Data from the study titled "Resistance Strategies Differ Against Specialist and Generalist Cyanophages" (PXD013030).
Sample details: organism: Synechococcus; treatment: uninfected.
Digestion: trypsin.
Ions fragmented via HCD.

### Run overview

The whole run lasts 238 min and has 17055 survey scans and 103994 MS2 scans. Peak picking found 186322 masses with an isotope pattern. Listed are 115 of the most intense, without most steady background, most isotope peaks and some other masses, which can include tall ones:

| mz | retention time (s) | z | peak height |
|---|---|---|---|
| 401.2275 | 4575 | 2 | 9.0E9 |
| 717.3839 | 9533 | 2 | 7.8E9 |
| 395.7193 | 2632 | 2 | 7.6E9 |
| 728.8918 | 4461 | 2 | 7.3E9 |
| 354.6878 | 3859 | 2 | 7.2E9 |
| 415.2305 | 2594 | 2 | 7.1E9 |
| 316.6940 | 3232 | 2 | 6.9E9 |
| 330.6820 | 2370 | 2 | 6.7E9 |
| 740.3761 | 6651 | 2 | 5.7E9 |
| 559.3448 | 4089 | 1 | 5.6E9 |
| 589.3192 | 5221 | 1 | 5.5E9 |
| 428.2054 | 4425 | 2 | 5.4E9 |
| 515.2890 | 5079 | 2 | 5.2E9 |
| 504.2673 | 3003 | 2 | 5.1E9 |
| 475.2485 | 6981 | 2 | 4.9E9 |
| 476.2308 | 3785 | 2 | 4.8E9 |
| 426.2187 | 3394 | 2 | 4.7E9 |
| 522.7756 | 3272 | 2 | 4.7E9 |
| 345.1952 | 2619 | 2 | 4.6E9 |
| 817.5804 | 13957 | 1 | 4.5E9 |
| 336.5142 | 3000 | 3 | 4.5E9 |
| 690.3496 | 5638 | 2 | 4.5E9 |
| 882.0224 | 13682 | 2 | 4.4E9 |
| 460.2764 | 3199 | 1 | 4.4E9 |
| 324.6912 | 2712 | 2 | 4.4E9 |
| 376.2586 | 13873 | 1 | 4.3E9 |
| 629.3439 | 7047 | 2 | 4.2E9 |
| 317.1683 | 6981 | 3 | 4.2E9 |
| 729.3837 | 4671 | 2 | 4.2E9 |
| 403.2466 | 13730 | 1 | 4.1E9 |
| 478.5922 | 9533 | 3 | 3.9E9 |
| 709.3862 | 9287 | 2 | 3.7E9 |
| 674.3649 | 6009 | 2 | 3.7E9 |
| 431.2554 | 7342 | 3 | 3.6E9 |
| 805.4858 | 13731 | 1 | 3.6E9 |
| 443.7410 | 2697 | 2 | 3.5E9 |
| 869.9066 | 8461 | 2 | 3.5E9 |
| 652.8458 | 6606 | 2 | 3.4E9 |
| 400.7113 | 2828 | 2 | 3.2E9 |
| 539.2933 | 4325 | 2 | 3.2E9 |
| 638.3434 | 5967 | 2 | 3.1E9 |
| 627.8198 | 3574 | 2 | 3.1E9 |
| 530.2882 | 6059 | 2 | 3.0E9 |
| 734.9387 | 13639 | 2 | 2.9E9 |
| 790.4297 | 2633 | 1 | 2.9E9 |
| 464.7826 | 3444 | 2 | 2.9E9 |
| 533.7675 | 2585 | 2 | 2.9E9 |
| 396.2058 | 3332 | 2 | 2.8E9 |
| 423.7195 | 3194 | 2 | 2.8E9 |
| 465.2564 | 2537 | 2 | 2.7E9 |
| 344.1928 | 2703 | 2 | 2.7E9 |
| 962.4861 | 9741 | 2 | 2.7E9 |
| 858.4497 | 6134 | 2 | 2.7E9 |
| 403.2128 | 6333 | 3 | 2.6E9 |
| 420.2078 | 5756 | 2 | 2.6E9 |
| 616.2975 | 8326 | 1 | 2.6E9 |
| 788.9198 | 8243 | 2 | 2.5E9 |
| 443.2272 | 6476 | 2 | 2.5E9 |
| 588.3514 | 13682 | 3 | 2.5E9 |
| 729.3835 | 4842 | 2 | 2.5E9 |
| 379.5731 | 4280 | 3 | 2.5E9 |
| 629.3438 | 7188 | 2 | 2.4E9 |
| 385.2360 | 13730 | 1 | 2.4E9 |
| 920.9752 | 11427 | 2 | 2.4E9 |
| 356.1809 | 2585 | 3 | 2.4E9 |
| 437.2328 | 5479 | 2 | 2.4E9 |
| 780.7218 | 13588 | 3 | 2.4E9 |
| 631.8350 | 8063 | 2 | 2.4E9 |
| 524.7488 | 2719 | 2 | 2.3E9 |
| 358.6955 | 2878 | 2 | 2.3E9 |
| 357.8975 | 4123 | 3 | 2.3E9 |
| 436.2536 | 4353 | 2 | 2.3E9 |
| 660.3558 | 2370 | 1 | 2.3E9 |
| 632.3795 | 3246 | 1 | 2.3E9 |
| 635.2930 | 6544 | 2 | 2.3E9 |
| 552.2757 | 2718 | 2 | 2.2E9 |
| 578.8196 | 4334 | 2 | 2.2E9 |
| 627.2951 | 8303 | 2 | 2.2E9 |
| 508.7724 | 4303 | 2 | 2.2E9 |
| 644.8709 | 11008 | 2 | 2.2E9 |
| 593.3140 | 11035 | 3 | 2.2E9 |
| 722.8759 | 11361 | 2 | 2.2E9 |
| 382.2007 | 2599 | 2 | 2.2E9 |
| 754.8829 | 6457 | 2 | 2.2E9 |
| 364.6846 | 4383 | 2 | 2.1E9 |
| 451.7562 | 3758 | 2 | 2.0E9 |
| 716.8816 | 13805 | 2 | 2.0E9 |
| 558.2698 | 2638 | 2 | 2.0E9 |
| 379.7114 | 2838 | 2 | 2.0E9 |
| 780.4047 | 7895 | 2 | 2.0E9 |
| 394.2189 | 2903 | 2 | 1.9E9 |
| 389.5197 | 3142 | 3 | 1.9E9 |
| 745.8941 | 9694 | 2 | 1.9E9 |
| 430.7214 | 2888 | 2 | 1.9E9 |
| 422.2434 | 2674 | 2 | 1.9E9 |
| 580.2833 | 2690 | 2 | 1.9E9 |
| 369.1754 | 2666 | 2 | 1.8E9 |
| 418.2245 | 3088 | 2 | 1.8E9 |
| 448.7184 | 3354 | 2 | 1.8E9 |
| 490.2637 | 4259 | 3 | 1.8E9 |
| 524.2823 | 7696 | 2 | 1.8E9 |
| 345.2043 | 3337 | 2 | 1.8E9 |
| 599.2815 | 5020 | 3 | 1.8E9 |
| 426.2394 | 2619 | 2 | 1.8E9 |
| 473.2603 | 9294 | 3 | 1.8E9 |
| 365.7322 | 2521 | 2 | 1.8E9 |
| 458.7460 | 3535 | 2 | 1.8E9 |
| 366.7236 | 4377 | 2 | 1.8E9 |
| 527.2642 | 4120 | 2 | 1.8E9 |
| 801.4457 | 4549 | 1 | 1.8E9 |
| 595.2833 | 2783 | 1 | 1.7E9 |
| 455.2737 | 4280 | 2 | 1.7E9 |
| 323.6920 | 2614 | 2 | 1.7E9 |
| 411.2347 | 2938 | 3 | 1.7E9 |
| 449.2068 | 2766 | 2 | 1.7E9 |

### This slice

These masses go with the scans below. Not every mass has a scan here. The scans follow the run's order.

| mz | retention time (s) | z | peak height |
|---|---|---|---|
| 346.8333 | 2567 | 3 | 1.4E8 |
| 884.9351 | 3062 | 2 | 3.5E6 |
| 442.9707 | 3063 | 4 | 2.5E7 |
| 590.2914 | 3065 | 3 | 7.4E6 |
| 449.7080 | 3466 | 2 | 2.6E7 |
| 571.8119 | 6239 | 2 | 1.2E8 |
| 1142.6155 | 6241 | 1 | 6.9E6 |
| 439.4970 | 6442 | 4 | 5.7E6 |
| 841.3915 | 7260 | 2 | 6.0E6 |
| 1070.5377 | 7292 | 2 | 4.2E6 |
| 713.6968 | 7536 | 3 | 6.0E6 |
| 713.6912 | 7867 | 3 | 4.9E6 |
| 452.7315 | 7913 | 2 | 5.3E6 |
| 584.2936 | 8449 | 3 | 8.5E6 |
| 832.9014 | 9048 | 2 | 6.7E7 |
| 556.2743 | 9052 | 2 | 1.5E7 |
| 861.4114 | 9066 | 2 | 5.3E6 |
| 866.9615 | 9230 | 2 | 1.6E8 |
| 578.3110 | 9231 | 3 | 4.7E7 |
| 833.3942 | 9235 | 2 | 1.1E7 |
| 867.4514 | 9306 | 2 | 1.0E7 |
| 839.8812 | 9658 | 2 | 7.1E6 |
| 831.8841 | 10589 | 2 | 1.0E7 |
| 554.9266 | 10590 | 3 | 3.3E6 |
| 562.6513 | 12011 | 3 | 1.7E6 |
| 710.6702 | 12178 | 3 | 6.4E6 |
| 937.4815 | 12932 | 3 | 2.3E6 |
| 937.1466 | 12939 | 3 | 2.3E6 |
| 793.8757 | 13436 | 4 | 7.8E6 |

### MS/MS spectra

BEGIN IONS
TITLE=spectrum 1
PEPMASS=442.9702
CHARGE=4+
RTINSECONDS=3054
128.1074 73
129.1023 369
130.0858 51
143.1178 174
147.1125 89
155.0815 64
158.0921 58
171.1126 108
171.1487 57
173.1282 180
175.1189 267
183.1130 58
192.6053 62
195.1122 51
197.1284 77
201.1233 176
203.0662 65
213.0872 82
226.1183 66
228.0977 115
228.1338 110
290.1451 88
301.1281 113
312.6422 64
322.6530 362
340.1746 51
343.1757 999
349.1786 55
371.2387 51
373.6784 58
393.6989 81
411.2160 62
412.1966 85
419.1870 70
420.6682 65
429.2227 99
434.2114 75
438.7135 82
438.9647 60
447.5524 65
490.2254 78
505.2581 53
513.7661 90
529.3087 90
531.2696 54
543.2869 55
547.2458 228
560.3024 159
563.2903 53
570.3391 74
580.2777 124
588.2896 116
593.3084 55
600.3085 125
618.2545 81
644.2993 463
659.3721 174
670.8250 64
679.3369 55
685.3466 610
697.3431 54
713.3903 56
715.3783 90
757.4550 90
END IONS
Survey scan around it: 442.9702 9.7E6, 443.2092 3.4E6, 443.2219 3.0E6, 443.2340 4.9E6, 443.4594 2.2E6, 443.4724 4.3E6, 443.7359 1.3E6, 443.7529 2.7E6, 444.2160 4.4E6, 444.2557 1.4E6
Hits:
* KYHPDINKEPGAEDR - 99%
Annotation: 644.2993 y(6)+, 322.6530 y(6)++, 175.1189 y(1)+, 547.2458 y(5)+, 429.2227 b(3)+, 290.1451 y(2)+, 412.1966 b(3)-NH3+, 438.7135 precursor-NH3++++, 490.2254 y(4)+, 419.1870 y(3)+, 226.1183 internal PGA, 447.5524 y(12)+++, 670.8250 y(12)++, 312.6422 b(5)-NH3++, 411.2160 b(3)-H2O+, 438.9647 precursor-NH3++++ isotope, 158.0921 y(1)-NH3+, 563.2903 b(9)++

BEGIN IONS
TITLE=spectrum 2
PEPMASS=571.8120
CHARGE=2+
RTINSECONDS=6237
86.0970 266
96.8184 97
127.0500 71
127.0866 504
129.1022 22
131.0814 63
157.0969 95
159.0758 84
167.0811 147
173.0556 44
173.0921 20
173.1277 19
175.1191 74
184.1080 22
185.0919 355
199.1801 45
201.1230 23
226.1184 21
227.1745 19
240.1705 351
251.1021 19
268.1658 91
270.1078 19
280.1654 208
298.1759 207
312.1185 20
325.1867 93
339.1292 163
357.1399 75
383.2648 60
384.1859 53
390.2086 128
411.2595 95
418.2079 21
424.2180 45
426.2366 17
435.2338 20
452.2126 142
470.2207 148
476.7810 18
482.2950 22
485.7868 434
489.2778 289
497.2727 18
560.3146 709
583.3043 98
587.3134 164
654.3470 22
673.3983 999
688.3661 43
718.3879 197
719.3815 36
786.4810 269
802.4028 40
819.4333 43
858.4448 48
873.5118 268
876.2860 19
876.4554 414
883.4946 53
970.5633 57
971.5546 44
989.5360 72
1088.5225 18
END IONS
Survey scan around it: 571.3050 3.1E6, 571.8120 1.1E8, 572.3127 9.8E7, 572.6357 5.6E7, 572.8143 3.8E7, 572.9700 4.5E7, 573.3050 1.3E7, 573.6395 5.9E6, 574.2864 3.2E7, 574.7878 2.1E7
Hits:
* GDPSILAVNTR - 99%
Annotation: 673.3983 y(6)+, 560.3146 y(5)+, 485.7868 y(9)++, 185.0919 internal PS, 489.2778 y(4)+, 786.4810 y(7)+, 873.5118 y(8)+, 86.0970 imm L/I, 280.1654 internal PSI-H2O, 298.1759 internal PSI, 339.1292 b(4)-H2O+, 470.2207 b(5)+, 167.0811 internal PS-H2O, 452.2126 b(5)-H2O+, 390.2086 y(3)+, 583.3043 b(6)+, 411.2595 internal PSIL, 157.0969 internal PS-CO, 357.1399 b(4)+, 175.1191 y(1)+, 970.5633 y(9)+, 199.1801 internal IL-CO, 173.0556 b(2)+, 201.1230 internal SI, 482.2950 internal PSILA, 654.3470 b(7)+, 173.1277 internal SI-CO, 270.1078 b(3)+, 227.1745 internal IL, 476.7810 y(9)-H2O++

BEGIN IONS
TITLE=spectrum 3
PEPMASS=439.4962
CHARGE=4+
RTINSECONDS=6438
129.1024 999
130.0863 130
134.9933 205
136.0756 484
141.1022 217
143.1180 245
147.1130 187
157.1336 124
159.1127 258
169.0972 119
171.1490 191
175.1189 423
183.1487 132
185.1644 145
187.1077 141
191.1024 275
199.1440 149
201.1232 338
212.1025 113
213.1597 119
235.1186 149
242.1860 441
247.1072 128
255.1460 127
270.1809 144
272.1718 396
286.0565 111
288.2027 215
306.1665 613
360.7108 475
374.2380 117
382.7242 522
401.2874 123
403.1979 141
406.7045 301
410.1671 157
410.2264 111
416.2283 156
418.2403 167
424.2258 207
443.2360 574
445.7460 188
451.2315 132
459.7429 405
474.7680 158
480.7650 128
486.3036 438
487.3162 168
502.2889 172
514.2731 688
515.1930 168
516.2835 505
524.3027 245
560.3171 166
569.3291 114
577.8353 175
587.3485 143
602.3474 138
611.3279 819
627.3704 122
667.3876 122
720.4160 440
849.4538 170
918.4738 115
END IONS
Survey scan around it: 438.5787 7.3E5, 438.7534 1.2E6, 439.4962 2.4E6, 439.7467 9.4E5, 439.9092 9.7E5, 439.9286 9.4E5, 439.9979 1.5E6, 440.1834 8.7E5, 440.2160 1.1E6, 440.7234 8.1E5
Hits:
* HKQEPNLALLPAGNPR - 99%
Annotation: 611.3279 y(6)+, 514.2731 y(5)+, 306.1665 y(6)++, 443.2360 y(4)+, 516.2835 b(9)++, 175.1189 y(1)+, 459.7429 b(8)++, 272.1718 y(2)+, 424.2258 b(7)++, 451.2315 b(8)-NH3++, 255.1460 y(2)-NH3+, 918.4738 b(8)+

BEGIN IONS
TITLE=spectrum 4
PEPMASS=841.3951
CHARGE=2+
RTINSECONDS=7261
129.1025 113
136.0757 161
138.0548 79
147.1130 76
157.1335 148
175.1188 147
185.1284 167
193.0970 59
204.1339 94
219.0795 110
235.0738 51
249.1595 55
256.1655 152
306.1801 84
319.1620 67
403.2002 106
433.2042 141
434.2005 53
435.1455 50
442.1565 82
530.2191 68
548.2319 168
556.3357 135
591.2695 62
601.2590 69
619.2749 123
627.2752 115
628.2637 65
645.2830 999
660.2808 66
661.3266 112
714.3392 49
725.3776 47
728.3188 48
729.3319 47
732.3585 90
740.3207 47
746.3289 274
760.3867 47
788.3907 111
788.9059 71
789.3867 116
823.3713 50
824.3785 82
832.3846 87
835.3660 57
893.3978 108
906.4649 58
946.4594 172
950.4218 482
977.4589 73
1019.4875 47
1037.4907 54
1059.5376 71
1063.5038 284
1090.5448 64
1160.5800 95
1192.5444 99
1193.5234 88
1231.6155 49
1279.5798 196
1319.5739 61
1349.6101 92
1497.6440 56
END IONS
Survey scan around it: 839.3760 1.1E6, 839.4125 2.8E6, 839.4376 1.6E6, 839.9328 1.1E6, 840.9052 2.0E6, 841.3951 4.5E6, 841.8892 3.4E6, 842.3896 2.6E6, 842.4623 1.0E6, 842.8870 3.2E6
Hits:
* AIAM(ox)SELGFTPN(deam)NDGK - 85%
* AIAM(ox)SELGFTPNN(deam)DGK - 5%
The doubt is over which residue is modified.
Annotation, taking the likeliest candidate: 645.2830 y(6)+, 950.4218 y(9)+, 1063.5038 y(10)+, 746.3289 y(7)+, 1279.5798 y(12)+, 548.2319 y(5)+, 185.1284 b(2)+, 256.1655 b(3)+, 157.1335 a(2)+, 433.2042 y(4)+, 619.2749 b(6)+, 789.3867 b(8)+, 627.2752 y(6)-H2O+, 129.1025 y(1)-H2O+, 219.0795 internal AM(ox), 893.3978 y(8)+, 403.2002 b(4)+, 1192.5444 y(11)+, 204.1339 y(2)+, 732.3585 b(7)+, 832.3846 precursor-H2O++, 442.1565 internal PN(deam)ND, 147.1130 y(1)+, 601.2590 b(6)-H2O+, 530.2191 y(5)-H2O+, 319.1620 y(3)+, 1497.6440 y(14)+, 1037.4907 b(10)+, 235.0738 internal M(ox)S, 728.3188 y(7)-H2O+, 740.3207 y(14)-H2O++, 1019.4875 b(10)-H2O+, 725.3776 b(8)-CH4SO+

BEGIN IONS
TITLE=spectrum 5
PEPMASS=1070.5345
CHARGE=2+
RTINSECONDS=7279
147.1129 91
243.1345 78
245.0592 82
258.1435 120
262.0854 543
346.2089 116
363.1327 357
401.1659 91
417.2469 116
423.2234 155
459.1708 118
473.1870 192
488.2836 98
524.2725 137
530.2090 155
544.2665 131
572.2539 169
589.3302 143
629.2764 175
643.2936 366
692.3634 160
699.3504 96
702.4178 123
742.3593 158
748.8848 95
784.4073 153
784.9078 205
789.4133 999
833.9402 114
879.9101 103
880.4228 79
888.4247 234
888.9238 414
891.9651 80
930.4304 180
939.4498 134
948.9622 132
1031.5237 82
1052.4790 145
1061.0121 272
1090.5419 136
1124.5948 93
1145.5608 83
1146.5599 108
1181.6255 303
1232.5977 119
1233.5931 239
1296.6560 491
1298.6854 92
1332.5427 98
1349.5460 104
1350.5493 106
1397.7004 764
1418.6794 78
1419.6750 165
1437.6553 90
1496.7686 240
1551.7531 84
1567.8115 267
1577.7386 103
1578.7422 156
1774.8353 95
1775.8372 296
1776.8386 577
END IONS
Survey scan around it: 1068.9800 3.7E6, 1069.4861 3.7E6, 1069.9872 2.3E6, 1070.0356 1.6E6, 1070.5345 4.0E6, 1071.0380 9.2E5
Hits:
* IEDDVAVTN(deam)GGHEVLTAAAQK picked at isotope +1 - 90%
Annotation: 1397.7004 y(14)+, 1776.8386 b(18)-NH3+, 1296.6560 y(13)+, 888.9238 b(18)-NH3++, 643.2936 b(6)+, 1181.6255 y(12)+, 1775.8372 b(18)-H2O+, 1061.0121 precursor-H2O++, 1567.8115 y(16)+, 1496.7686 y(15)+, 888.4247 b(18)-H2O++, 784.9078 y(16)++ isotope, 473.1870 b(4)+, 572.2539 b(5)+, 742.3593 b(7)+, 784.4073 y(16)++, 589.3302 y(6)+, 948.9622 y(19)++, 702.4178 y(7)+, 258.1435 y(2)-NH3+, 459.1708 internal EDDV, 346.2089 y(3)+, 417.2469 y(4)+, 833.9402 y(17)++, 488.2836 y(5)+, 699.3504 y(14)++, 748.8848 y(15)++, 1124.5948 y(11)+, 147.1129 y(1)+, 401.1659 internal DDVA, 1437.6553 b(14)+, 243.1345 b(2)+

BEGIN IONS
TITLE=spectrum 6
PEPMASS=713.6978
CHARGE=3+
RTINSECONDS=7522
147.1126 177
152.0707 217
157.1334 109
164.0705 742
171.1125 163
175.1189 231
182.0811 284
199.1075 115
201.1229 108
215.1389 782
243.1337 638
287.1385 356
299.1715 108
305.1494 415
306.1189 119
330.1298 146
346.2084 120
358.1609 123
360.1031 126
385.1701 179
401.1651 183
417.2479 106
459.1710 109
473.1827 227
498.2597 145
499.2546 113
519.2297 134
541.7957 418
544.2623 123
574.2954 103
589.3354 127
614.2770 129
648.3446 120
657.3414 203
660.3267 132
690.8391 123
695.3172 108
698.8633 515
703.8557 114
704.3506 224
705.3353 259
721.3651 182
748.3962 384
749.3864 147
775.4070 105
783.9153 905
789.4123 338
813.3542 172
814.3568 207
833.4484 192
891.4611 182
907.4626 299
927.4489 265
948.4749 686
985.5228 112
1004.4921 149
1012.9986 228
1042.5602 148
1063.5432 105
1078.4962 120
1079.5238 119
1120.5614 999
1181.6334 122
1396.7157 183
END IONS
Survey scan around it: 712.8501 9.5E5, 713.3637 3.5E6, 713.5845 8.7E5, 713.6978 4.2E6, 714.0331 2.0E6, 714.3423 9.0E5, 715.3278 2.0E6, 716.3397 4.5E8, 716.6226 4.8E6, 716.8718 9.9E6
Hits:
* IEDDVAVTNGGHEVLTAAAQK picked at isotope +1 - 99%
Annotation: 783.9153 y(16)++, 215.1389 a(2)+, 948.4749 y(19)++, 243.1337 b(2)+, 698.8633 y(14)++, 748.3962 y(15)++, 1012.9986 y(20)++, 473.1827 b(4)+, 833.4484 y(17)++, 401.1651 internal DDVA, 1396.7157 y(14)+, 147.1126 y(1)+, 1004.4921 y(20)-NH3++, 330.1298 internal DDV, 589.3354 y(6)+, 360.1031 internal EDD, 358.1609 b(3)+, 1181.6334 y(12)+, 648.3446 y(13)++, 346.2084 y(3)+, 459.1710 internal EDDV, 417.2479 y(4)+, 775.4070 y(16)-NH3++

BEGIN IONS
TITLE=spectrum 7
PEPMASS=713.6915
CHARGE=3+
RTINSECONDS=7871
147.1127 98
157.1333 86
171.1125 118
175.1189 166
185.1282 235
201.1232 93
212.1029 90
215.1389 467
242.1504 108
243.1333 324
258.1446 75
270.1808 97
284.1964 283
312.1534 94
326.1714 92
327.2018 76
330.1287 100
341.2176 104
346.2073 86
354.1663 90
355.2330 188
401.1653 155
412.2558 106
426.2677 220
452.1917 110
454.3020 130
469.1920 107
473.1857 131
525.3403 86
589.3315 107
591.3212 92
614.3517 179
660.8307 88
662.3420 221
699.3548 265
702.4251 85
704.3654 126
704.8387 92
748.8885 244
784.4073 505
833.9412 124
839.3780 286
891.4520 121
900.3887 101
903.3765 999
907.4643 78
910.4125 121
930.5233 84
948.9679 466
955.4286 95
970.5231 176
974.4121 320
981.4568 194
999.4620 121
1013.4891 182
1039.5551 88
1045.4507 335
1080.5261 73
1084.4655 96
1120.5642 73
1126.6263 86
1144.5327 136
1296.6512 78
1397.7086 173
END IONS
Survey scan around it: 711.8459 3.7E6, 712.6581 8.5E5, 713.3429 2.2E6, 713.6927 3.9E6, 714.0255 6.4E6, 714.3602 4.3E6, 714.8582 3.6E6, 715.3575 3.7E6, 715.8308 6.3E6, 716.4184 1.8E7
Hits:
* IEDDVAVTN(deam)GGHEVLTAAAQK - 98%
Annotation: 784.4073 y(16)++, 215.1389 a(2)+, 948.9679 y(19)++, 243.1333 b(2)+, 699.3548 y(14)++, 748.8885 y(15)++, 1013.4891 y(20)++, 1397.7086 y(14)+, 401.1653 internal DDVA, 473.1857 b(4)+, 833.9412 y(17)++, 891.4520 y(18)++, 589.3315 y(6)+, 330.1287 internal DDV, 147.1127 y(1)+, 270.1808 internal VAV, 591.3212 y(12)++, 346.2073 y(3)+, 930.5233 y(9)+, 1296.6512 y(13)+, 258.1446 y(2)-NH3+

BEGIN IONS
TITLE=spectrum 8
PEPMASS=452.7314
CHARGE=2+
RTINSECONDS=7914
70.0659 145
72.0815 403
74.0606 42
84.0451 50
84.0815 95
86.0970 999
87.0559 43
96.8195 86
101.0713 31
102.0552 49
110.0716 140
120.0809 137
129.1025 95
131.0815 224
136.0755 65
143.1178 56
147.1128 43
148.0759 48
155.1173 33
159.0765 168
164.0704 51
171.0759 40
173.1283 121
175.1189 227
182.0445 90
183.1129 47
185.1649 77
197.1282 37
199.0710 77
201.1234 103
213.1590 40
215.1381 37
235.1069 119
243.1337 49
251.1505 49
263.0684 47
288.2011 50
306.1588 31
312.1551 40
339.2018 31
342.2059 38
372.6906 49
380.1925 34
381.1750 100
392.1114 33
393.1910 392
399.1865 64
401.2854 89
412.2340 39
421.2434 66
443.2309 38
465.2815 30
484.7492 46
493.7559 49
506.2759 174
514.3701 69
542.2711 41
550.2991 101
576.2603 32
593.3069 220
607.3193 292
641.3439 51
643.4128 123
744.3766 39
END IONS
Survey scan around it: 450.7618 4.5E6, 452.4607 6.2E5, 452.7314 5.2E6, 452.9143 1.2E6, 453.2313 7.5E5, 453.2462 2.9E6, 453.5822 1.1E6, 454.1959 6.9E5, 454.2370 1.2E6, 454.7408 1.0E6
Hits:
* (pyro)-QSLSISMR - 99%
Annotation: 86.0970 imm L/I, 393.1910 y(3)+, 175.1189 y(1)+, 593.3069 y(5)+, 506.2759 y(4)+, 381.1750 b(4)-H2O+, 182.0445 b(2)-NH3+, 199.0710 b(2)+, 399.1865 b(4)+, 84.0451 a(1)+, 171.0759 a(2)+, 312.1551 b(3)+, 306.1588 y(2)+, 101.0713 imm Q

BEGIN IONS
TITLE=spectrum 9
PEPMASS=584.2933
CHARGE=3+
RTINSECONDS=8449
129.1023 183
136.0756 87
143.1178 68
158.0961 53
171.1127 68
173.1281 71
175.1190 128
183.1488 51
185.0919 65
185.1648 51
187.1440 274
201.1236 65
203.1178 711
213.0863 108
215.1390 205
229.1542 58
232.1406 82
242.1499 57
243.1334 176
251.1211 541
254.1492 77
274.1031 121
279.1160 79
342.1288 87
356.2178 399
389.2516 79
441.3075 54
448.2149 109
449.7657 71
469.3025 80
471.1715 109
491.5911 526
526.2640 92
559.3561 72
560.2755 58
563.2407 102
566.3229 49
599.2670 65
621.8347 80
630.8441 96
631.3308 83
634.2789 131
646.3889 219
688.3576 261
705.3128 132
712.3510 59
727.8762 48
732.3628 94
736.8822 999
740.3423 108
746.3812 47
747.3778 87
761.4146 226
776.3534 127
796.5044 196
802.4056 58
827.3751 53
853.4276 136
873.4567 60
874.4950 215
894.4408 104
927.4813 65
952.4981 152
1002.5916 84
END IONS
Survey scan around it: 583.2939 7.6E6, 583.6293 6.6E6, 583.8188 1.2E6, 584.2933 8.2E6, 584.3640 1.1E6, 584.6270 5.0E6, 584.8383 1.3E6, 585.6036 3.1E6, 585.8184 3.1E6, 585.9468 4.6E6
Hits:
* FMPDEEKLDSGLITR - 99%
Annotation: 736.8822 y(13)++, 251.1211 a(2)+, 491.5911 y(13)+++, 688.3576 y(12)++, 761.4146 y(7)+, 646.3889 y(6)+, 874.4950 y(8)+, 175.1190 y(1)+, 471.1715 internal PDEE, 630.8441 y(11)++, 342.1288 internal PDE, 1002.5916 y(9)+, 621.8347 y(11)-H2O++, 389.2516 y(3)+, 279.1160 b(2)+, 559.3561 y(5)+, 599.2670 internal PDEEK, 712.3510 internal PDEEKL, 802.4056 y(14)++, 566.3229 y(10)++, 727.8762 y(13)-H2O++

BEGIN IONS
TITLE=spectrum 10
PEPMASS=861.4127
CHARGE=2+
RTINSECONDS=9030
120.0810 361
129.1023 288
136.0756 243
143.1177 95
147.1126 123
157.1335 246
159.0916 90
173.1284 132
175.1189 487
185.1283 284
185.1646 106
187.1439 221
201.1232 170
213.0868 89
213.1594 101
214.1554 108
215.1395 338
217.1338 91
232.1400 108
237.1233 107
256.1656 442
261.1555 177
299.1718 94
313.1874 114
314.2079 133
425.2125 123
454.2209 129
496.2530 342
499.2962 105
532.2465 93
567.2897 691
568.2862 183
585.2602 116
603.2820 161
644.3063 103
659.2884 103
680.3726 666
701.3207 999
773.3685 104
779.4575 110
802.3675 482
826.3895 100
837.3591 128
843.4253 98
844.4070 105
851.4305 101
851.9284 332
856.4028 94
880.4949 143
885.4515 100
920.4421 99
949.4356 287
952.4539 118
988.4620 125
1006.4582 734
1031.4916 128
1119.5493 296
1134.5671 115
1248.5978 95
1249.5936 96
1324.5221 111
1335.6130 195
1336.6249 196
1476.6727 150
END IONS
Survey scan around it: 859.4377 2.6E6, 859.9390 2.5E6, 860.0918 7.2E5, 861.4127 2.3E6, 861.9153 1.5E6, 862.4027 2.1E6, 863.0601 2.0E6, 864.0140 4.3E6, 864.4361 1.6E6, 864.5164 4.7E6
Hits:
* AIAMSELGFTPNND(cam)GK - 30%
* another sequence or form - 70%
Annotation: 701.3207 y(6)+, 1006.4582 y(9)+, 802.3675 y(7)+, 256.1656 b(3)+, 120.0810 imm F, 1119.5493 y(10)+, 129.1023 y(1)-H2O+, 949.4356 y(8)+, 185.1283 b(2)+, 157.1335 a(2)+, 1336.6249 y(12)+ isotope, 1335.6130 y(12)+, 603.2820 b(6)+, 147.1126 y(1)+

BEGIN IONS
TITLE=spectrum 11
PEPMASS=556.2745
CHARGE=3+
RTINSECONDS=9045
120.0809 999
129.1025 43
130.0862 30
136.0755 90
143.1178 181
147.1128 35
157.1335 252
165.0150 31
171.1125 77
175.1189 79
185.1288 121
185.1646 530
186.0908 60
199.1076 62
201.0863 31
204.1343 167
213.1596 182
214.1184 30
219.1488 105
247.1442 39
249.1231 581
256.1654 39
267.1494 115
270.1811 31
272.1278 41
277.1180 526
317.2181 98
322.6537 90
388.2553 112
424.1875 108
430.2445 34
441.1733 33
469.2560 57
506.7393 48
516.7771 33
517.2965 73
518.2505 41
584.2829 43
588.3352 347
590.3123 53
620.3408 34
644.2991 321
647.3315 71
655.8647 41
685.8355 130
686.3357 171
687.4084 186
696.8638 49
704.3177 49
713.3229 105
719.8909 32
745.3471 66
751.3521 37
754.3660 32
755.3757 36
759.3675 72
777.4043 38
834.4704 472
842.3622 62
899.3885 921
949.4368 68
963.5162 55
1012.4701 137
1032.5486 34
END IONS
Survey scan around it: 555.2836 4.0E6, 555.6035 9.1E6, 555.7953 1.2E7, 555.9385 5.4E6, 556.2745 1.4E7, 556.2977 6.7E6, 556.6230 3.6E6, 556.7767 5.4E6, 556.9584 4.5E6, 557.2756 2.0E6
Hits:
* AIAMSELGFTPNNDGK picked at isotope +2 - 85%
* another sequence or form - 15%
Annotation: 120.0809 imm F, 644.2991 y(6)+, 157.1335 a(2)+, 204.1343 y(2)+, 185.1288 b(2)+, 322.6537 y(6)++, 949.4368 y(9)+, 745.3471 y(7)+, 129.1025 y(1)-H2O+, 256.1654 b(3)+, 755.3757 b(8)-H2O+, 147.1128 y(1)+, 441.1733 internal PNND, 130.0862 y(1)-NH3+

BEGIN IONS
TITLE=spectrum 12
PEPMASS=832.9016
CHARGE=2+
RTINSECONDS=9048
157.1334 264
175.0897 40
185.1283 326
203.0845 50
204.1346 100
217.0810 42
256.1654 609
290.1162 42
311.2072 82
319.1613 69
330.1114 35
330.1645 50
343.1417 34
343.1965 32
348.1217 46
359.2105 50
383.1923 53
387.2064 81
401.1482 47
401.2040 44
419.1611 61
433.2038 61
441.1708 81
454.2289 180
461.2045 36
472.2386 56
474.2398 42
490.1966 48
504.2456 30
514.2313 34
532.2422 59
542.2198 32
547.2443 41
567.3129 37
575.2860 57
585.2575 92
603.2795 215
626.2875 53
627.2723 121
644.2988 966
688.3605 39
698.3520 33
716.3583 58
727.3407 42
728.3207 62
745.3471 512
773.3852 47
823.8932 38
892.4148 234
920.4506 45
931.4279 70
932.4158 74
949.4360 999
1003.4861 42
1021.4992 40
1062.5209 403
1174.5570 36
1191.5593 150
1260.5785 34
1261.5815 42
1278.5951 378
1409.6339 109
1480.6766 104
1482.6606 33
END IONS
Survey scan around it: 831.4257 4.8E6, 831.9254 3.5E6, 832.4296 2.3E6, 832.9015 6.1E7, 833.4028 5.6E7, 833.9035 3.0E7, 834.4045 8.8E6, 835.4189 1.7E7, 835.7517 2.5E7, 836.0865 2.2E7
Relative to scan 4, the neutral mass is about 16.99 Da lighter. Shared peaks include that scan's b(2)+, b(3)+, y(2)+, y(3)+ and y(4)+. Moved by the same mass: that scan's y(14)+ to 1480.6766.
Hits:
* AIAMSELGFTPNNDGK - 99%
Annotation: 949.4360 y(9)+, 644.2988 y(6)+, 256.1654 b(3)+, 745.3471 y(7)+, 1062.5209 y(10)+, 1278.5951 y(12)+, 185.1283 b(2)+, 157.1334 a(2)+, 892.4148 y(8)+, 603.2795 b(6)+, 1191.5593 y(11)+, 627.2723 y(6)-NH3+, 1409.6339 y(13)+, 1480.6766 y(14)+, 204.1346 y(2)+, 387.2064 b(4)+, 441.1708 internal PNND, 932.4158 y(9)-NH3+, 931.4279 y(9)-H2O+, 319.1613 y(3)+, 728.3207 y(7)-NH3+, 433.2038 y(4)+, 419.1611 internal AMSE, 716.3583 b(7)+, 575.2860 a(6)+, 626.2875 y(6)-H2O+, 330.1645 internal SEL, 359.2105 a(4)+, 203.0845 internal AM, 773.3852 b(8)+, 348.1217 internal MSE, 920.4506 b(9)+, 217.0810 internal SE, 290.1162 internal AMS, 474.2398 b(5)+, 727.3407 y(7)-H2O+, 1003.4861 b(10)-H2O+, 1261.5815 y(12)-H2O+ isotope, 547.2443 y(5)+, 1021.4992 b(10)+, 175.0897 internal AM-CO, 823.8932 precursor-H2O++, 461.2045 internal MSEL, 330.1114 internal MSE-H2O, 1260.5785 y(12)-H2O+, 698.3520 b(7)-H2O+

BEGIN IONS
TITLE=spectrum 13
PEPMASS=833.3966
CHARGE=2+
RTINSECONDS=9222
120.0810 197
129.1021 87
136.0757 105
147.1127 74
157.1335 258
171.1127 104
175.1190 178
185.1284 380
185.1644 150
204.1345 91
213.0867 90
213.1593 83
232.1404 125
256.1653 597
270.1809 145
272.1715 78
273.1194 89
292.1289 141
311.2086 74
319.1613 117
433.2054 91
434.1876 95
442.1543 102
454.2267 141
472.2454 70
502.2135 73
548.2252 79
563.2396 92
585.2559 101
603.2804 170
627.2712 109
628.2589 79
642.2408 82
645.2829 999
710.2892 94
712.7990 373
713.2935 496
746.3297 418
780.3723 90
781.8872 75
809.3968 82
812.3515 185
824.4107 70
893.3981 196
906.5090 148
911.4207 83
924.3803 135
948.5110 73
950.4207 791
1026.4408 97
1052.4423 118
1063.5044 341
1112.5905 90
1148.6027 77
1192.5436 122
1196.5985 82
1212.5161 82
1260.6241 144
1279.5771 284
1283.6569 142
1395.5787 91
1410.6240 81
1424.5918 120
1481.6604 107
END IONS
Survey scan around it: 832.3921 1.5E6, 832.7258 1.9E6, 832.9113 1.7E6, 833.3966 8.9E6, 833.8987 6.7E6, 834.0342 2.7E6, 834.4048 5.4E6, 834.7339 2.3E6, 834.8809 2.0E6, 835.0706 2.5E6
Compared with scan 12, this peptide measures about 0.99 Da heavier. The peaks in common include scan 12's b(2)+, b(3)+, b(6)+, y(2)+ and y(3)+. Shifted by that mass: scan 12's y(4)+ to 434.1876, y(5)+ to 548.2252, y(6)+ to 645.2829, y(7)+ to 746.3297, y(8)+ to 893.3981.
Hits:
* AIAMSELGFTPNN(deam)DGK - 70%
* AIAMSELGFTPN(deam)NDGK - 30%
The doubt is over which residue is modified.
Annotation, taking the likeliest candidate: 645.2829 y(6)+, 950.4207 y(9)+, 256.1653 b(3)+, 746.3297 y(7)+, 185.1284 b(2)+, 1063.5044 y(10)+, 1279.5771 y(12)+, 157.1335 a(2)+, 120.0810 imm F, 893.3981 y(8)+, 603.2804 b(6)+, 1192.5436 y(11)+, 319.1613 y(3)+, 627.2712 y(6)-H2O+, 1481.6604 y(14)+, 171.1127 internal LG, 442.1543 internal PNN(deam)D, 434.1876 y(4)+, 204.1345 y(2)+, 129.1021 y(1)-H2O+, 1410.6240 y(13)+, 548.2252 y(5)+, 628.2589 y(6)-NH3+, 147.1127 y(1)+

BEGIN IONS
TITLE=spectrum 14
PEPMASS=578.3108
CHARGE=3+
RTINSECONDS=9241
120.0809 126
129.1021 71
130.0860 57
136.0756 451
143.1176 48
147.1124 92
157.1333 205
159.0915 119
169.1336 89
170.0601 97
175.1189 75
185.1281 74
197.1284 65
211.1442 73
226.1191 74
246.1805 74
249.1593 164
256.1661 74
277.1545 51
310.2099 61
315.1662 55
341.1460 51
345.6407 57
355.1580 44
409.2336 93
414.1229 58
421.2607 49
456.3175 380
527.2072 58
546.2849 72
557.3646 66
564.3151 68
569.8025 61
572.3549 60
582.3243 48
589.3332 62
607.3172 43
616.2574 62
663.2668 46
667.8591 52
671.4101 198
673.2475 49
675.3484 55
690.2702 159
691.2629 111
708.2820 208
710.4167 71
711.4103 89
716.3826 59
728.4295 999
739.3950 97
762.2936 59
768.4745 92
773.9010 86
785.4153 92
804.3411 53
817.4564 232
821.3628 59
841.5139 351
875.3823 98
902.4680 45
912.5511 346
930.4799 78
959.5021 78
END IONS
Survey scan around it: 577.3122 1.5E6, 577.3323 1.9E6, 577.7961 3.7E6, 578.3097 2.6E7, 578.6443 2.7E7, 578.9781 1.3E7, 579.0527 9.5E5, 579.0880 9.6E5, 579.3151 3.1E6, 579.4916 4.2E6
Hits:
* IYDDNSLAIGNTPLVK - 99%
Annotation: 728.4295 y(7)+, 136.0756 imm Y, 456.3175 y(4)+, 841.5139 y(8)+, 912.5511 y(9)+, 708.2820 b(6)+, 157.1333 internal LA-CO, 671.4101 y(6)+, 249.1593 a(2)+, 690.2702 b(6)-H2O+, 691.2629 b(6)-NH3+, 875.3823 b(8)-NH3+, 147.1124 y(1)+, 246.1805 y(2)+, 185.1281 internal LA, 211.1442 internal PL, 129.1021 y(1)-H2O+, 710.4167 y(7)-H2O+, 557.3646 y(5)+, 310.2099 internal PLV, 821.3628 b(7)+, 130.0860 y(1)-NH3+, 315.1662 internal NSL, 804.3411 b(7)-NH3+, 277.1545 b(2)+, 421.2607 y(8)++

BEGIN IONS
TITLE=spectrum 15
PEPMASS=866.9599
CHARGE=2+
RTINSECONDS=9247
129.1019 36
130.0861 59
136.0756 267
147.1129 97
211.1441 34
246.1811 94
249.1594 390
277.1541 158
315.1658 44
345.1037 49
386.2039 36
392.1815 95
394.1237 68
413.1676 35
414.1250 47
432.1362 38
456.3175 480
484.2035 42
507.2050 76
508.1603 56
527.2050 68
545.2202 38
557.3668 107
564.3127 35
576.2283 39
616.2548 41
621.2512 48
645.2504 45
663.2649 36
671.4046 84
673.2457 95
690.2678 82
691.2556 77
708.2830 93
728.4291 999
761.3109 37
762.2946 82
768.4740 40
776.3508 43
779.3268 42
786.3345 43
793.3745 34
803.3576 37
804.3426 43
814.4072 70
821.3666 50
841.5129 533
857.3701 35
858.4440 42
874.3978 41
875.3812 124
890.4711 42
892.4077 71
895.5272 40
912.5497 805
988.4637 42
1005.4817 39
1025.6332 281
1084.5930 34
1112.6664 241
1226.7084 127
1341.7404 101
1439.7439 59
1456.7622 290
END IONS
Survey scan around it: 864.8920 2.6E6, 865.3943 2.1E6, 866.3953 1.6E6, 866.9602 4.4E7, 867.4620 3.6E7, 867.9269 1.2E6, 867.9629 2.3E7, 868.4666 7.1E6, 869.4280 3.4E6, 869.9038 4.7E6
Same neutral mass as scan 14, at another charge and at about the same time. The peaks in common include scan 14's y(1)+, y(2)+, y(4)+, y(5)+, y(6)+, y(7)+, y(8)+ and y(9)+.
Hits:
* IYDDNSLAIGNTPLVK - 99%
Annotation: 728.4291 y(7)+, 912.5497 y(9)+, 841.5129 y(8)+, 456.3175 y(4)+, 249.1594 a(2)+, 1456.7622 y(14)+, 1025.6332 y(10)+, 136.0756 imm Y, 1112.6664 y(11)+, 277.1541 b(2)+, 1226.7084 y(12)+, 875.3812 b(8)-NH3+, 557.3668 y(5)+, 1341.7404 y(13)+, 147.1129 y(1)+, 392.1815 b(3)+, 246.1811 y(2)+, 708.2830 b(6)+, 671.4046 y(6)+, 690.2678 b(6)-H2O+, 691.2556 b(6)-NH3+, 507.2050 b(4)+, 892.4077 b(8)+, 394.1237 internal YDD, 130.0861 y(1)-NH3+, 1439.7439 y(14)-NH3+, 821.3666 b(7)+, 345.1037 internal DDN, 621.2512 b(5)+, 315.1658 internal NSL, 804.3426 b(7)-NH3+, 988.4637 b(9)-NH3+, 858.4440 precursor-NH3++, 874.3978 b(8)-H2O+, 895.5272 y(9)-NH3+, 1005.4817 b(9)+, 432.1362 internal DDNS, 803.3576 b(7)-H2O+, 129.1019 y(1)-H2O+, 386.2039 internal NSLA, 793.3745 a(7)+, 211.1441 internal PL

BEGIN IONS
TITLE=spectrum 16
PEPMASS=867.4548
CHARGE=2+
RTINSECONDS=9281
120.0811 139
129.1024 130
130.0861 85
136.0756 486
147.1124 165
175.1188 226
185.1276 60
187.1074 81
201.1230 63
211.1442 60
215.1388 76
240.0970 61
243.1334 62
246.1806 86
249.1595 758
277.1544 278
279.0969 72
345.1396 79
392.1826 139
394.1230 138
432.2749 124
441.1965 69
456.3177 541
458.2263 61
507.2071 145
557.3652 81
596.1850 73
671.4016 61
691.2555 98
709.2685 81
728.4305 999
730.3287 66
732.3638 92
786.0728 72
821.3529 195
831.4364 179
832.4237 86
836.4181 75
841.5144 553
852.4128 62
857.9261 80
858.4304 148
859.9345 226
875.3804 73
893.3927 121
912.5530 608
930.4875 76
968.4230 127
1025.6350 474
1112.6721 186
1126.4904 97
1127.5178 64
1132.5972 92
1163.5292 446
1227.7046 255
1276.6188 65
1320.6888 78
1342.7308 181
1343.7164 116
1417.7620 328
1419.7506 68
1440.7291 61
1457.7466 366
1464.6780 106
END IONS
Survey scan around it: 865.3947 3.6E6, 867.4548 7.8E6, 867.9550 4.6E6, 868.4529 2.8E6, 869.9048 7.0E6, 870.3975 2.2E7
Relative to scan 14, this peptide measures about 0.98 Da heavier. Recurring here: that scan's y(1)+, y(2)+, y(4)+, y(5)+, y(6)+, y(7)+, y(8)+ and y(9)+. Moved by the same mass: scan 14's b(6)+ to 709.2685.
Hits:
* IYDDN(deam)SLAIGNTPLVK - 99%
Annotation: 728.4305 y(7)+, 249.1595 a(2)+, 912.5530 y(9)+, 841.5144 y(8)+, 456.3177 y(4)+, 136.0756 imm Y, 1025.6350 y(10)+, 1457.7466 y(14)+, 277.1544 b(2)+, 1227.7046 y(12)+, 1112.6721 y(11)+, 1342.7308 y(13)+, 147.1124 y(1)+, 507.2071 b(4)+, 392.1826 b(3)+, 394.1230 internal YDD, 129.1024 y(1)-H2O+, 893.3927 b(8)+, 691.2555 b(6)-H2O+, 246.1806 y(2)+, 130.0861 y(1)-NH3+, 709.2685 b(6)+, 557.3652 y(5)+, 875.3804 b(8)-H2O+, 279.0969 internal YD, 201.1230 internal SL, 671.4016 y(6)+, 1440.7291 y(14)-NH3+, 211.1442 internal PL, 185.1276 internal LA

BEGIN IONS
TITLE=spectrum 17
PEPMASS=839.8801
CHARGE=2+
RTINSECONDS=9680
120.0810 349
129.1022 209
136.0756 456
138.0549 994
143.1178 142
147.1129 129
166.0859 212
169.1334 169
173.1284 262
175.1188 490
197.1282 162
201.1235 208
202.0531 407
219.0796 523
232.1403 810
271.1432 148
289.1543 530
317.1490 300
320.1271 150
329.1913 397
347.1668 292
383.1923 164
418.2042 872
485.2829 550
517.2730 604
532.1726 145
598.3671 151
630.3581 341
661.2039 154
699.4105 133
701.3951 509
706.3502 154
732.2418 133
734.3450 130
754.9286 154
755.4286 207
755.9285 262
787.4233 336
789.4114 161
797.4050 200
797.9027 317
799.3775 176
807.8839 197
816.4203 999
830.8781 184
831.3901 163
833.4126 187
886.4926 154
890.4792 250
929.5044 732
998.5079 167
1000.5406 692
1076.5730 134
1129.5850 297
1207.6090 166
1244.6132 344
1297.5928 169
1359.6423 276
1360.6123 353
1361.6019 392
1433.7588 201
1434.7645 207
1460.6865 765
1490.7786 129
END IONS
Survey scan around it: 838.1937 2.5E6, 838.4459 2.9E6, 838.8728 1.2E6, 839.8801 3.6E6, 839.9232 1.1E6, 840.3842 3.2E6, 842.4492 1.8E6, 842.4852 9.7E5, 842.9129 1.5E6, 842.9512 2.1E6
Hits:
* AM(ox)TDDEALDALVADGR - 99%
Annotation: 816.4203 y(8)+, 418.2042 y(4)+, 232.1403 y(2)+, 1460.6865 y(14)+, 929.5044 y(9)+, 1000.5406 y(10)+, 517.2730 y(5)+, 219.0796 b(2)+, 701.3951 y(7)+, 175.1188 y(1)+, 1244.6132 y(12)+, 630.3581 y(6)+, 1129.5850 y(11)+, 347.1668 y(3)+, 1359.6423 y(13)+, 807.8839 precursor-CH4SO++, 830.8781 precursor-H2O++, 320.1271 b(3)+, 532.1726 b(5)-H2O+

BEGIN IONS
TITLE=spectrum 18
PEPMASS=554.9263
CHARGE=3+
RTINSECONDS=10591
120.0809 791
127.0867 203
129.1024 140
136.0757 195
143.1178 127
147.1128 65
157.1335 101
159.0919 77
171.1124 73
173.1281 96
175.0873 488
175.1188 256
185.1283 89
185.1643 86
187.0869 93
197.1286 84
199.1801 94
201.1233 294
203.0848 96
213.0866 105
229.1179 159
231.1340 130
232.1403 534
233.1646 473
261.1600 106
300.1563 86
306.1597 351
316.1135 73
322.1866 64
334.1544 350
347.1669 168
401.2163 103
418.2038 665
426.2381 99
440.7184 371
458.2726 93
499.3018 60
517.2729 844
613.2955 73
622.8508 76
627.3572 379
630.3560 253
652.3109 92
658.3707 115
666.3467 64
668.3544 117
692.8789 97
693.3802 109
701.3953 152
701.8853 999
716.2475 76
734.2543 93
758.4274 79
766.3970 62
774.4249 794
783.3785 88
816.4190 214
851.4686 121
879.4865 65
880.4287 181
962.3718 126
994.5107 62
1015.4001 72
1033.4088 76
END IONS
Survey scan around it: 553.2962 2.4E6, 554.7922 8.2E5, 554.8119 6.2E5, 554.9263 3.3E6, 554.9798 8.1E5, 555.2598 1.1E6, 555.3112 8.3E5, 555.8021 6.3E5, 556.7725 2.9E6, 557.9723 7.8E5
Relative to scan 17, this peptide measures about 15.99 Da lighter. Shared peaks include scan 17's y(1)+, y(2)+, y(3)+, y(4)+, y(5)+, y(6)+, y(7)+ and y(8)+. Shifted by that mass: that scan's b(2)+ to 203.0848.
Hits:
* AMTDDEALDALVADGR - 99%
Annotation: 517.2729 y(5)+, 418.2038 y(4)+, 232.1403 y(2)+, 175.0873 a(2)+, 175.1188 y(1)+, 630.3560 y(6)+, 816.4190 y(8)+, 347.1669 y(3)+, 701.3953 y(7)+, 962.3718 b(9)+, 203.0848 b(2)+, 300.1563 internal ALD, 716.2475 b(7)-H2O+, 1033.4088 b(10)+, 316.1135 internal DEA, 1015.4001 b(10)-H2O+

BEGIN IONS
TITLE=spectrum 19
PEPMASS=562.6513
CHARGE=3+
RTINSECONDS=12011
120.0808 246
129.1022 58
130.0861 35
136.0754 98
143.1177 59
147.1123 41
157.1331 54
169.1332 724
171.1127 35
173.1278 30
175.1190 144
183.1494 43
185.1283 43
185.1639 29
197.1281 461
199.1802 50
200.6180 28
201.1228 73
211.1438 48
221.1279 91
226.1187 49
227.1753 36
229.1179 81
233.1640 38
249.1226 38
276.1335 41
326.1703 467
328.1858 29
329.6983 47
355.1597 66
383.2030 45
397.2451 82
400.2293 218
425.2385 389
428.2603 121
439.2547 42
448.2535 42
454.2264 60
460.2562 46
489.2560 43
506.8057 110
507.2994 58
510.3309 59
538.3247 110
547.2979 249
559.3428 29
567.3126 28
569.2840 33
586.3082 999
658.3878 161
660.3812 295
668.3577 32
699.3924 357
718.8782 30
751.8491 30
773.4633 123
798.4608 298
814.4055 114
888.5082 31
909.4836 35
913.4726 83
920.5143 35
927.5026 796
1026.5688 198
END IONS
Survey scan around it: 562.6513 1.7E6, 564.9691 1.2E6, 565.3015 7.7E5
Hits:
* LAFQPGAEVILFPQR - 99%
Annotation: 660.3812 y(5)+, 547.2979 y(4)+, 120.0808 imm F, 400.2293 y(3)+, 1026.5688 b(10)+, 175.1190 y(1)+, 773.4633 y(6)+, 428.2603 y(7)-NH3++, 814.4055 b(8)+, 913.4726 b(9)+, 355.1597 internal PGAE, 454.2264 internal PGAEV, 157.1331 a(2)+, 226.1187 internal PGA, 460.2562 b(4)+, 383.2030 y(3)-NH3+, 185.1283 b(2)+, 200.6180 y(3)++, 567.3126 internal PGAEVI

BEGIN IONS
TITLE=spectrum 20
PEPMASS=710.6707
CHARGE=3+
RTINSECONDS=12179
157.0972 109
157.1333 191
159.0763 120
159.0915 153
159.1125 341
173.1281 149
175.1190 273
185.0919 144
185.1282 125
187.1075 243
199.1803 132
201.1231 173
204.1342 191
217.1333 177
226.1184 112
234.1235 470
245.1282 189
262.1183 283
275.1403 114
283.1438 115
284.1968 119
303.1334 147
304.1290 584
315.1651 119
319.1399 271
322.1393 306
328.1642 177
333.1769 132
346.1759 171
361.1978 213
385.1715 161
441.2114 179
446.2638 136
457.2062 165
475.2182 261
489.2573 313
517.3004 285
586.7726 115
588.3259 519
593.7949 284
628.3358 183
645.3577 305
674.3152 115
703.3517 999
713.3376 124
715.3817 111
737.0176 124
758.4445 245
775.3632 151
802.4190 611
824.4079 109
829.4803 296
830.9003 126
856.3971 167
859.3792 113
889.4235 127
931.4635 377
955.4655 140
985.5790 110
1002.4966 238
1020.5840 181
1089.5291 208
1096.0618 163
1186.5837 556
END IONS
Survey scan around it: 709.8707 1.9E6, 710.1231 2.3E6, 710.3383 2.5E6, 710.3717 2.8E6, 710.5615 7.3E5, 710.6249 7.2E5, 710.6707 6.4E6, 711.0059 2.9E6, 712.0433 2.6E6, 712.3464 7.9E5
Hits:
* ASYFPFTEPSAEVDVQWR picked at isotope +1 - 99%
Annotation: 703.3517 y(5)+, 802.4190 y(6)+, 304.1290 b(3)-H2O+, 1186.5837 y(10)+, 588.3259 y(4)+, 931.4635 y(7)+, 489.2573 y(3)+, 322.1393 b(3)+, 593.7949 y(10)++, 175.1190 y(1)+, 475.2182 internal PFTE, 1002.4966 y(8)+, 361.1978 y(2)+, 1089.5291 y(9)+, 245.1282 internal FP, 328.1642 internal PFT-H2O, 217.1333 internal FP-CO, 346.1759 internal PFT, 385.1715 internal EPSA, 159.0915 imm W, 185.0919 internal PS, 830.9003 y(14)++, 159.0763 b(2)+, 157.0972 internal PS-CO

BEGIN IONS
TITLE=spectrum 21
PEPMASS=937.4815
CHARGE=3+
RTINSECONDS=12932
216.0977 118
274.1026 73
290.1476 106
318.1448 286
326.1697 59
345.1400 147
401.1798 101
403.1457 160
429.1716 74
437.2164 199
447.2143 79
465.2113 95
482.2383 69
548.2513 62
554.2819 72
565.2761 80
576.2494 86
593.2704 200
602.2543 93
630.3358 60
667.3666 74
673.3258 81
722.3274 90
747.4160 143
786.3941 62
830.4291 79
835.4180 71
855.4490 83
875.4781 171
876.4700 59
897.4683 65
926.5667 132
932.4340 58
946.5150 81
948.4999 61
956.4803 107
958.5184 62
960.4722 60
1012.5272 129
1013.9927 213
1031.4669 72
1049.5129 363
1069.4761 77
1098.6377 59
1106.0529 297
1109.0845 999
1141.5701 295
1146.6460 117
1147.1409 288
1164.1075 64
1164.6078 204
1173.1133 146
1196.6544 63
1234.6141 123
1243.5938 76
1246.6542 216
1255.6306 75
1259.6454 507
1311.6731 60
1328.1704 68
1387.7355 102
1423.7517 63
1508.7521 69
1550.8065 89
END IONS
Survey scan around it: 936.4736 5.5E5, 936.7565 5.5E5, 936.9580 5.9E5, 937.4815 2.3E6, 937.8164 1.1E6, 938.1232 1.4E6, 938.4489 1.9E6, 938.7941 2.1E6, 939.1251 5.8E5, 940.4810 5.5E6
Hits:
* GPYFQPDLVELYKPDVLITSETER picked at isotope +1 - 90%
Annotation: 1109.0845 y(19)++, 1259.6454 b(11)+, 318.1448 b(3)+, 1246.6542 y(21)++, 1164.6078 y(20)-NH3++, 593.2704 b(5)+, 437.2164 a(4)+, 1173.1133 y(20)++, 290.1476 a(3)+, 1387.7355 y(12)+, 465.2113 b(4)+, 722.3274 y(6)+, 1550.8065 b(13)+, 576.2494 b(5)-NH3+, 946.5150 y(16)++, 565.2761 a(5)+, 667.3666 internal PDLVEL, 554.2819 internal PDLVE, 835.4180 y(7)+, 1328.1704 y(22)++, 1164.1075 y(20)-H2O++, 948.4999 y(8)+, 630.3358 y(11)++, 326.1697 internal PDL

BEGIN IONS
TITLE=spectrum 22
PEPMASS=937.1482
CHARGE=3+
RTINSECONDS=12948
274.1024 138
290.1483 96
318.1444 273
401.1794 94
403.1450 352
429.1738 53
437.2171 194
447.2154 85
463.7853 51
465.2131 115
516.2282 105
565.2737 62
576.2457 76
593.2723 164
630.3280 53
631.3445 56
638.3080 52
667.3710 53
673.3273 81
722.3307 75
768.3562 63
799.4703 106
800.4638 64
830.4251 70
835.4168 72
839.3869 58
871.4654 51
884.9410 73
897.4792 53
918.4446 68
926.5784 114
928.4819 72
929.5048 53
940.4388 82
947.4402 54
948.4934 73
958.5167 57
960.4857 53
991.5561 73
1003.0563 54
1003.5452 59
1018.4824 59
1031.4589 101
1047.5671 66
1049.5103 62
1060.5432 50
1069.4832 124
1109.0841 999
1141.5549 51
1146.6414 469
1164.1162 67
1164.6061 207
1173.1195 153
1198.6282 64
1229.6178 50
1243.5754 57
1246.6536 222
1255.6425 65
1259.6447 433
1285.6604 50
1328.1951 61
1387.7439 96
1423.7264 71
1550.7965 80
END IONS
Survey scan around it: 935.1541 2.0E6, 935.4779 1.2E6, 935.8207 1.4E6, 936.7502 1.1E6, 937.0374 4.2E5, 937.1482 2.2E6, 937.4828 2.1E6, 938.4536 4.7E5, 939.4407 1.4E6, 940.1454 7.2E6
Hits:
* GPYFQPDLVELYKPDVLITSETER - 99%
Annotation: 1109.0841 y(19)++, 1259.6447 b(11)+, 318.1444 b(3)+, 1246.6536 y(21)++, 1164.6061 y(20)-NH3++, 437.2171 a(4)+, 593.2723 b(5)+, 1173.1195 y(20)++, 465.2131 b(4)+, 290.1483 a(3)+, 1387.7439 y(12)+, 1550.7965 b(13)+, 576.2457 b(5)-NH3+, 722.3307 y(6)+, 948.4934 y(8)+, 835.4168 y(7)+, 918.4446 b(8)+, 1164.1162 y(20)-H2O++, 1047.5671 y(9)+, 565.2737 a(5)+, 1328.1951 y(22)++, 1003.0563 y(17)++, 667.3710 internal PDLVEL, 630.3280 y(11)++

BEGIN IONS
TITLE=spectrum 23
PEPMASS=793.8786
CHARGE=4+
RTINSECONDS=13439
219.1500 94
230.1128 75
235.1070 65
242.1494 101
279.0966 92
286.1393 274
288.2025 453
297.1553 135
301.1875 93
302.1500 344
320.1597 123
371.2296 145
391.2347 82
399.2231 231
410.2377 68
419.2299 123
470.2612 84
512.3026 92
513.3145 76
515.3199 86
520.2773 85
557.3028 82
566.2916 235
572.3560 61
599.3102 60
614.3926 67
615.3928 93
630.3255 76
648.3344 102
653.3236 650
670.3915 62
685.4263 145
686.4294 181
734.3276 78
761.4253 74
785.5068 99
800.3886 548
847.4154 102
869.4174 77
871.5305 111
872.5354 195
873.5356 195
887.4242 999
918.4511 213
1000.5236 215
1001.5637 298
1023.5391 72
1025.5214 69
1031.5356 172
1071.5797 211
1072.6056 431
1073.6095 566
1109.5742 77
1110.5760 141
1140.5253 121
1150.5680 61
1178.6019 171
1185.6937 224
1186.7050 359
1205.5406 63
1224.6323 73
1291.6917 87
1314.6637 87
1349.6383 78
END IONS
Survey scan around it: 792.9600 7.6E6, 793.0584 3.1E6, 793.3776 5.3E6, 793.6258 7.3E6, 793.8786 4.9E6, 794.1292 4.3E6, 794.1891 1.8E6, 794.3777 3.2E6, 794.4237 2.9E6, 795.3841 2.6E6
Hits:
* ATFVTGAINSEDDADKSVYDALSFSYDLR picked at isotope +2 - 90%
Annotation: 887.4242 y(7)+, 653.3236 y(5)+, 800.3886 y(6)+, 288.2025 y(2)+, 302.1500 b(3)-H2O+, 566.2916 y(4)+, 320.1597 b(3)+, 419.2299 b(4)+, 648.3344 b(7)+, 242.1494 internal GAI, 520.2773 b(5)+, 391.2347 a(4)+, 1349.6383 y(11)+, 869.4174 y(7)-H2O+, 630.3255 b(7)-H2O+, 230.1128 internal TGA, 761.4253 b(8)+, 1205.5406 y(21)++

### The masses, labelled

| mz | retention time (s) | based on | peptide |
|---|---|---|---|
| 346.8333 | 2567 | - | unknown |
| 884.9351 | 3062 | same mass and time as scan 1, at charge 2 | KYHPDINKEPGAEDR |
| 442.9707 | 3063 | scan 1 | KYHPDINKEPGAEDR |
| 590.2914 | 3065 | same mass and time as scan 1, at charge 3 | KYHPDINKEPGAEDR |
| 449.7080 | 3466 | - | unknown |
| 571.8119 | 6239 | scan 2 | GDPSILAVNTR |
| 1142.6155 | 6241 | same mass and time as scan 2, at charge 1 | GDPSILAVNTR |
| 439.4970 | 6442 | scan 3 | HKQEPNLALLPAGNPR |
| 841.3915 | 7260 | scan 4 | AIAM(ox)SELGFTPN(deam)NDGK (site uncertain) |
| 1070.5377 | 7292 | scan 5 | IEDDVAVTN(deam)GGHEVLTAAAQK picked at isotope +1 |
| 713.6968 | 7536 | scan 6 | IEDDVAVTNGGHEVLTAAAQK picked at isotope +1 |
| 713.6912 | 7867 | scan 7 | IEDDVAVTN(deam)GGHEVLTAAAQK |
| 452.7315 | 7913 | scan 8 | (pyro)-QSLSISMR |
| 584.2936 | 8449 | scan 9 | FMPDEEKLDSGLITR |
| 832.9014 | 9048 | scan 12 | AIAMSELGFTPNNDGK |
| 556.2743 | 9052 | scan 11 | AIAMSELGFTPNNDGK picked at isotope +2 |
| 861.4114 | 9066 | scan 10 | AIAMSELGFTPNND(cam)GK (only a guess) |
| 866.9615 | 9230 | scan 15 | IYDDNSLAIGNTPLVK |
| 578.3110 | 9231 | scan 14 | IYDDNSLAIGNTPLVK |
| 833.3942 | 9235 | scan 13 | AIAMSELGFTPNN(deam)DGK (site uncertain) |
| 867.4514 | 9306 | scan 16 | IYDDN(deam)SLAIGNTPLVK |
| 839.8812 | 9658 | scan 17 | AM(ox)TDDEALDALVADGR |
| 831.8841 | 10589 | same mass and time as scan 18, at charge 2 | AMTDDEALDALVADGR |
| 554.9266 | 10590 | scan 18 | AMTDDEALDALVADGR |
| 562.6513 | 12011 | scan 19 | LAFQPGAEVILFPQR |
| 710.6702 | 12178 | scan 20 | ASYFPFTEPSAEVDVQWR picked at isotope +1 |
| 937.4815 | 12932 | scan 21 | GPYFQPDLVELYKPDVLITSETER picked at isotope +1 |
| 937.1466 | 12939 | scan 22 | GPYFQPDLVELYKPDVLITSETER |
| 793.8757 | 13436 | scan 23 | ATFVTGAINSEDDADKSVYDALSFSYDLR picked at isotope +2 |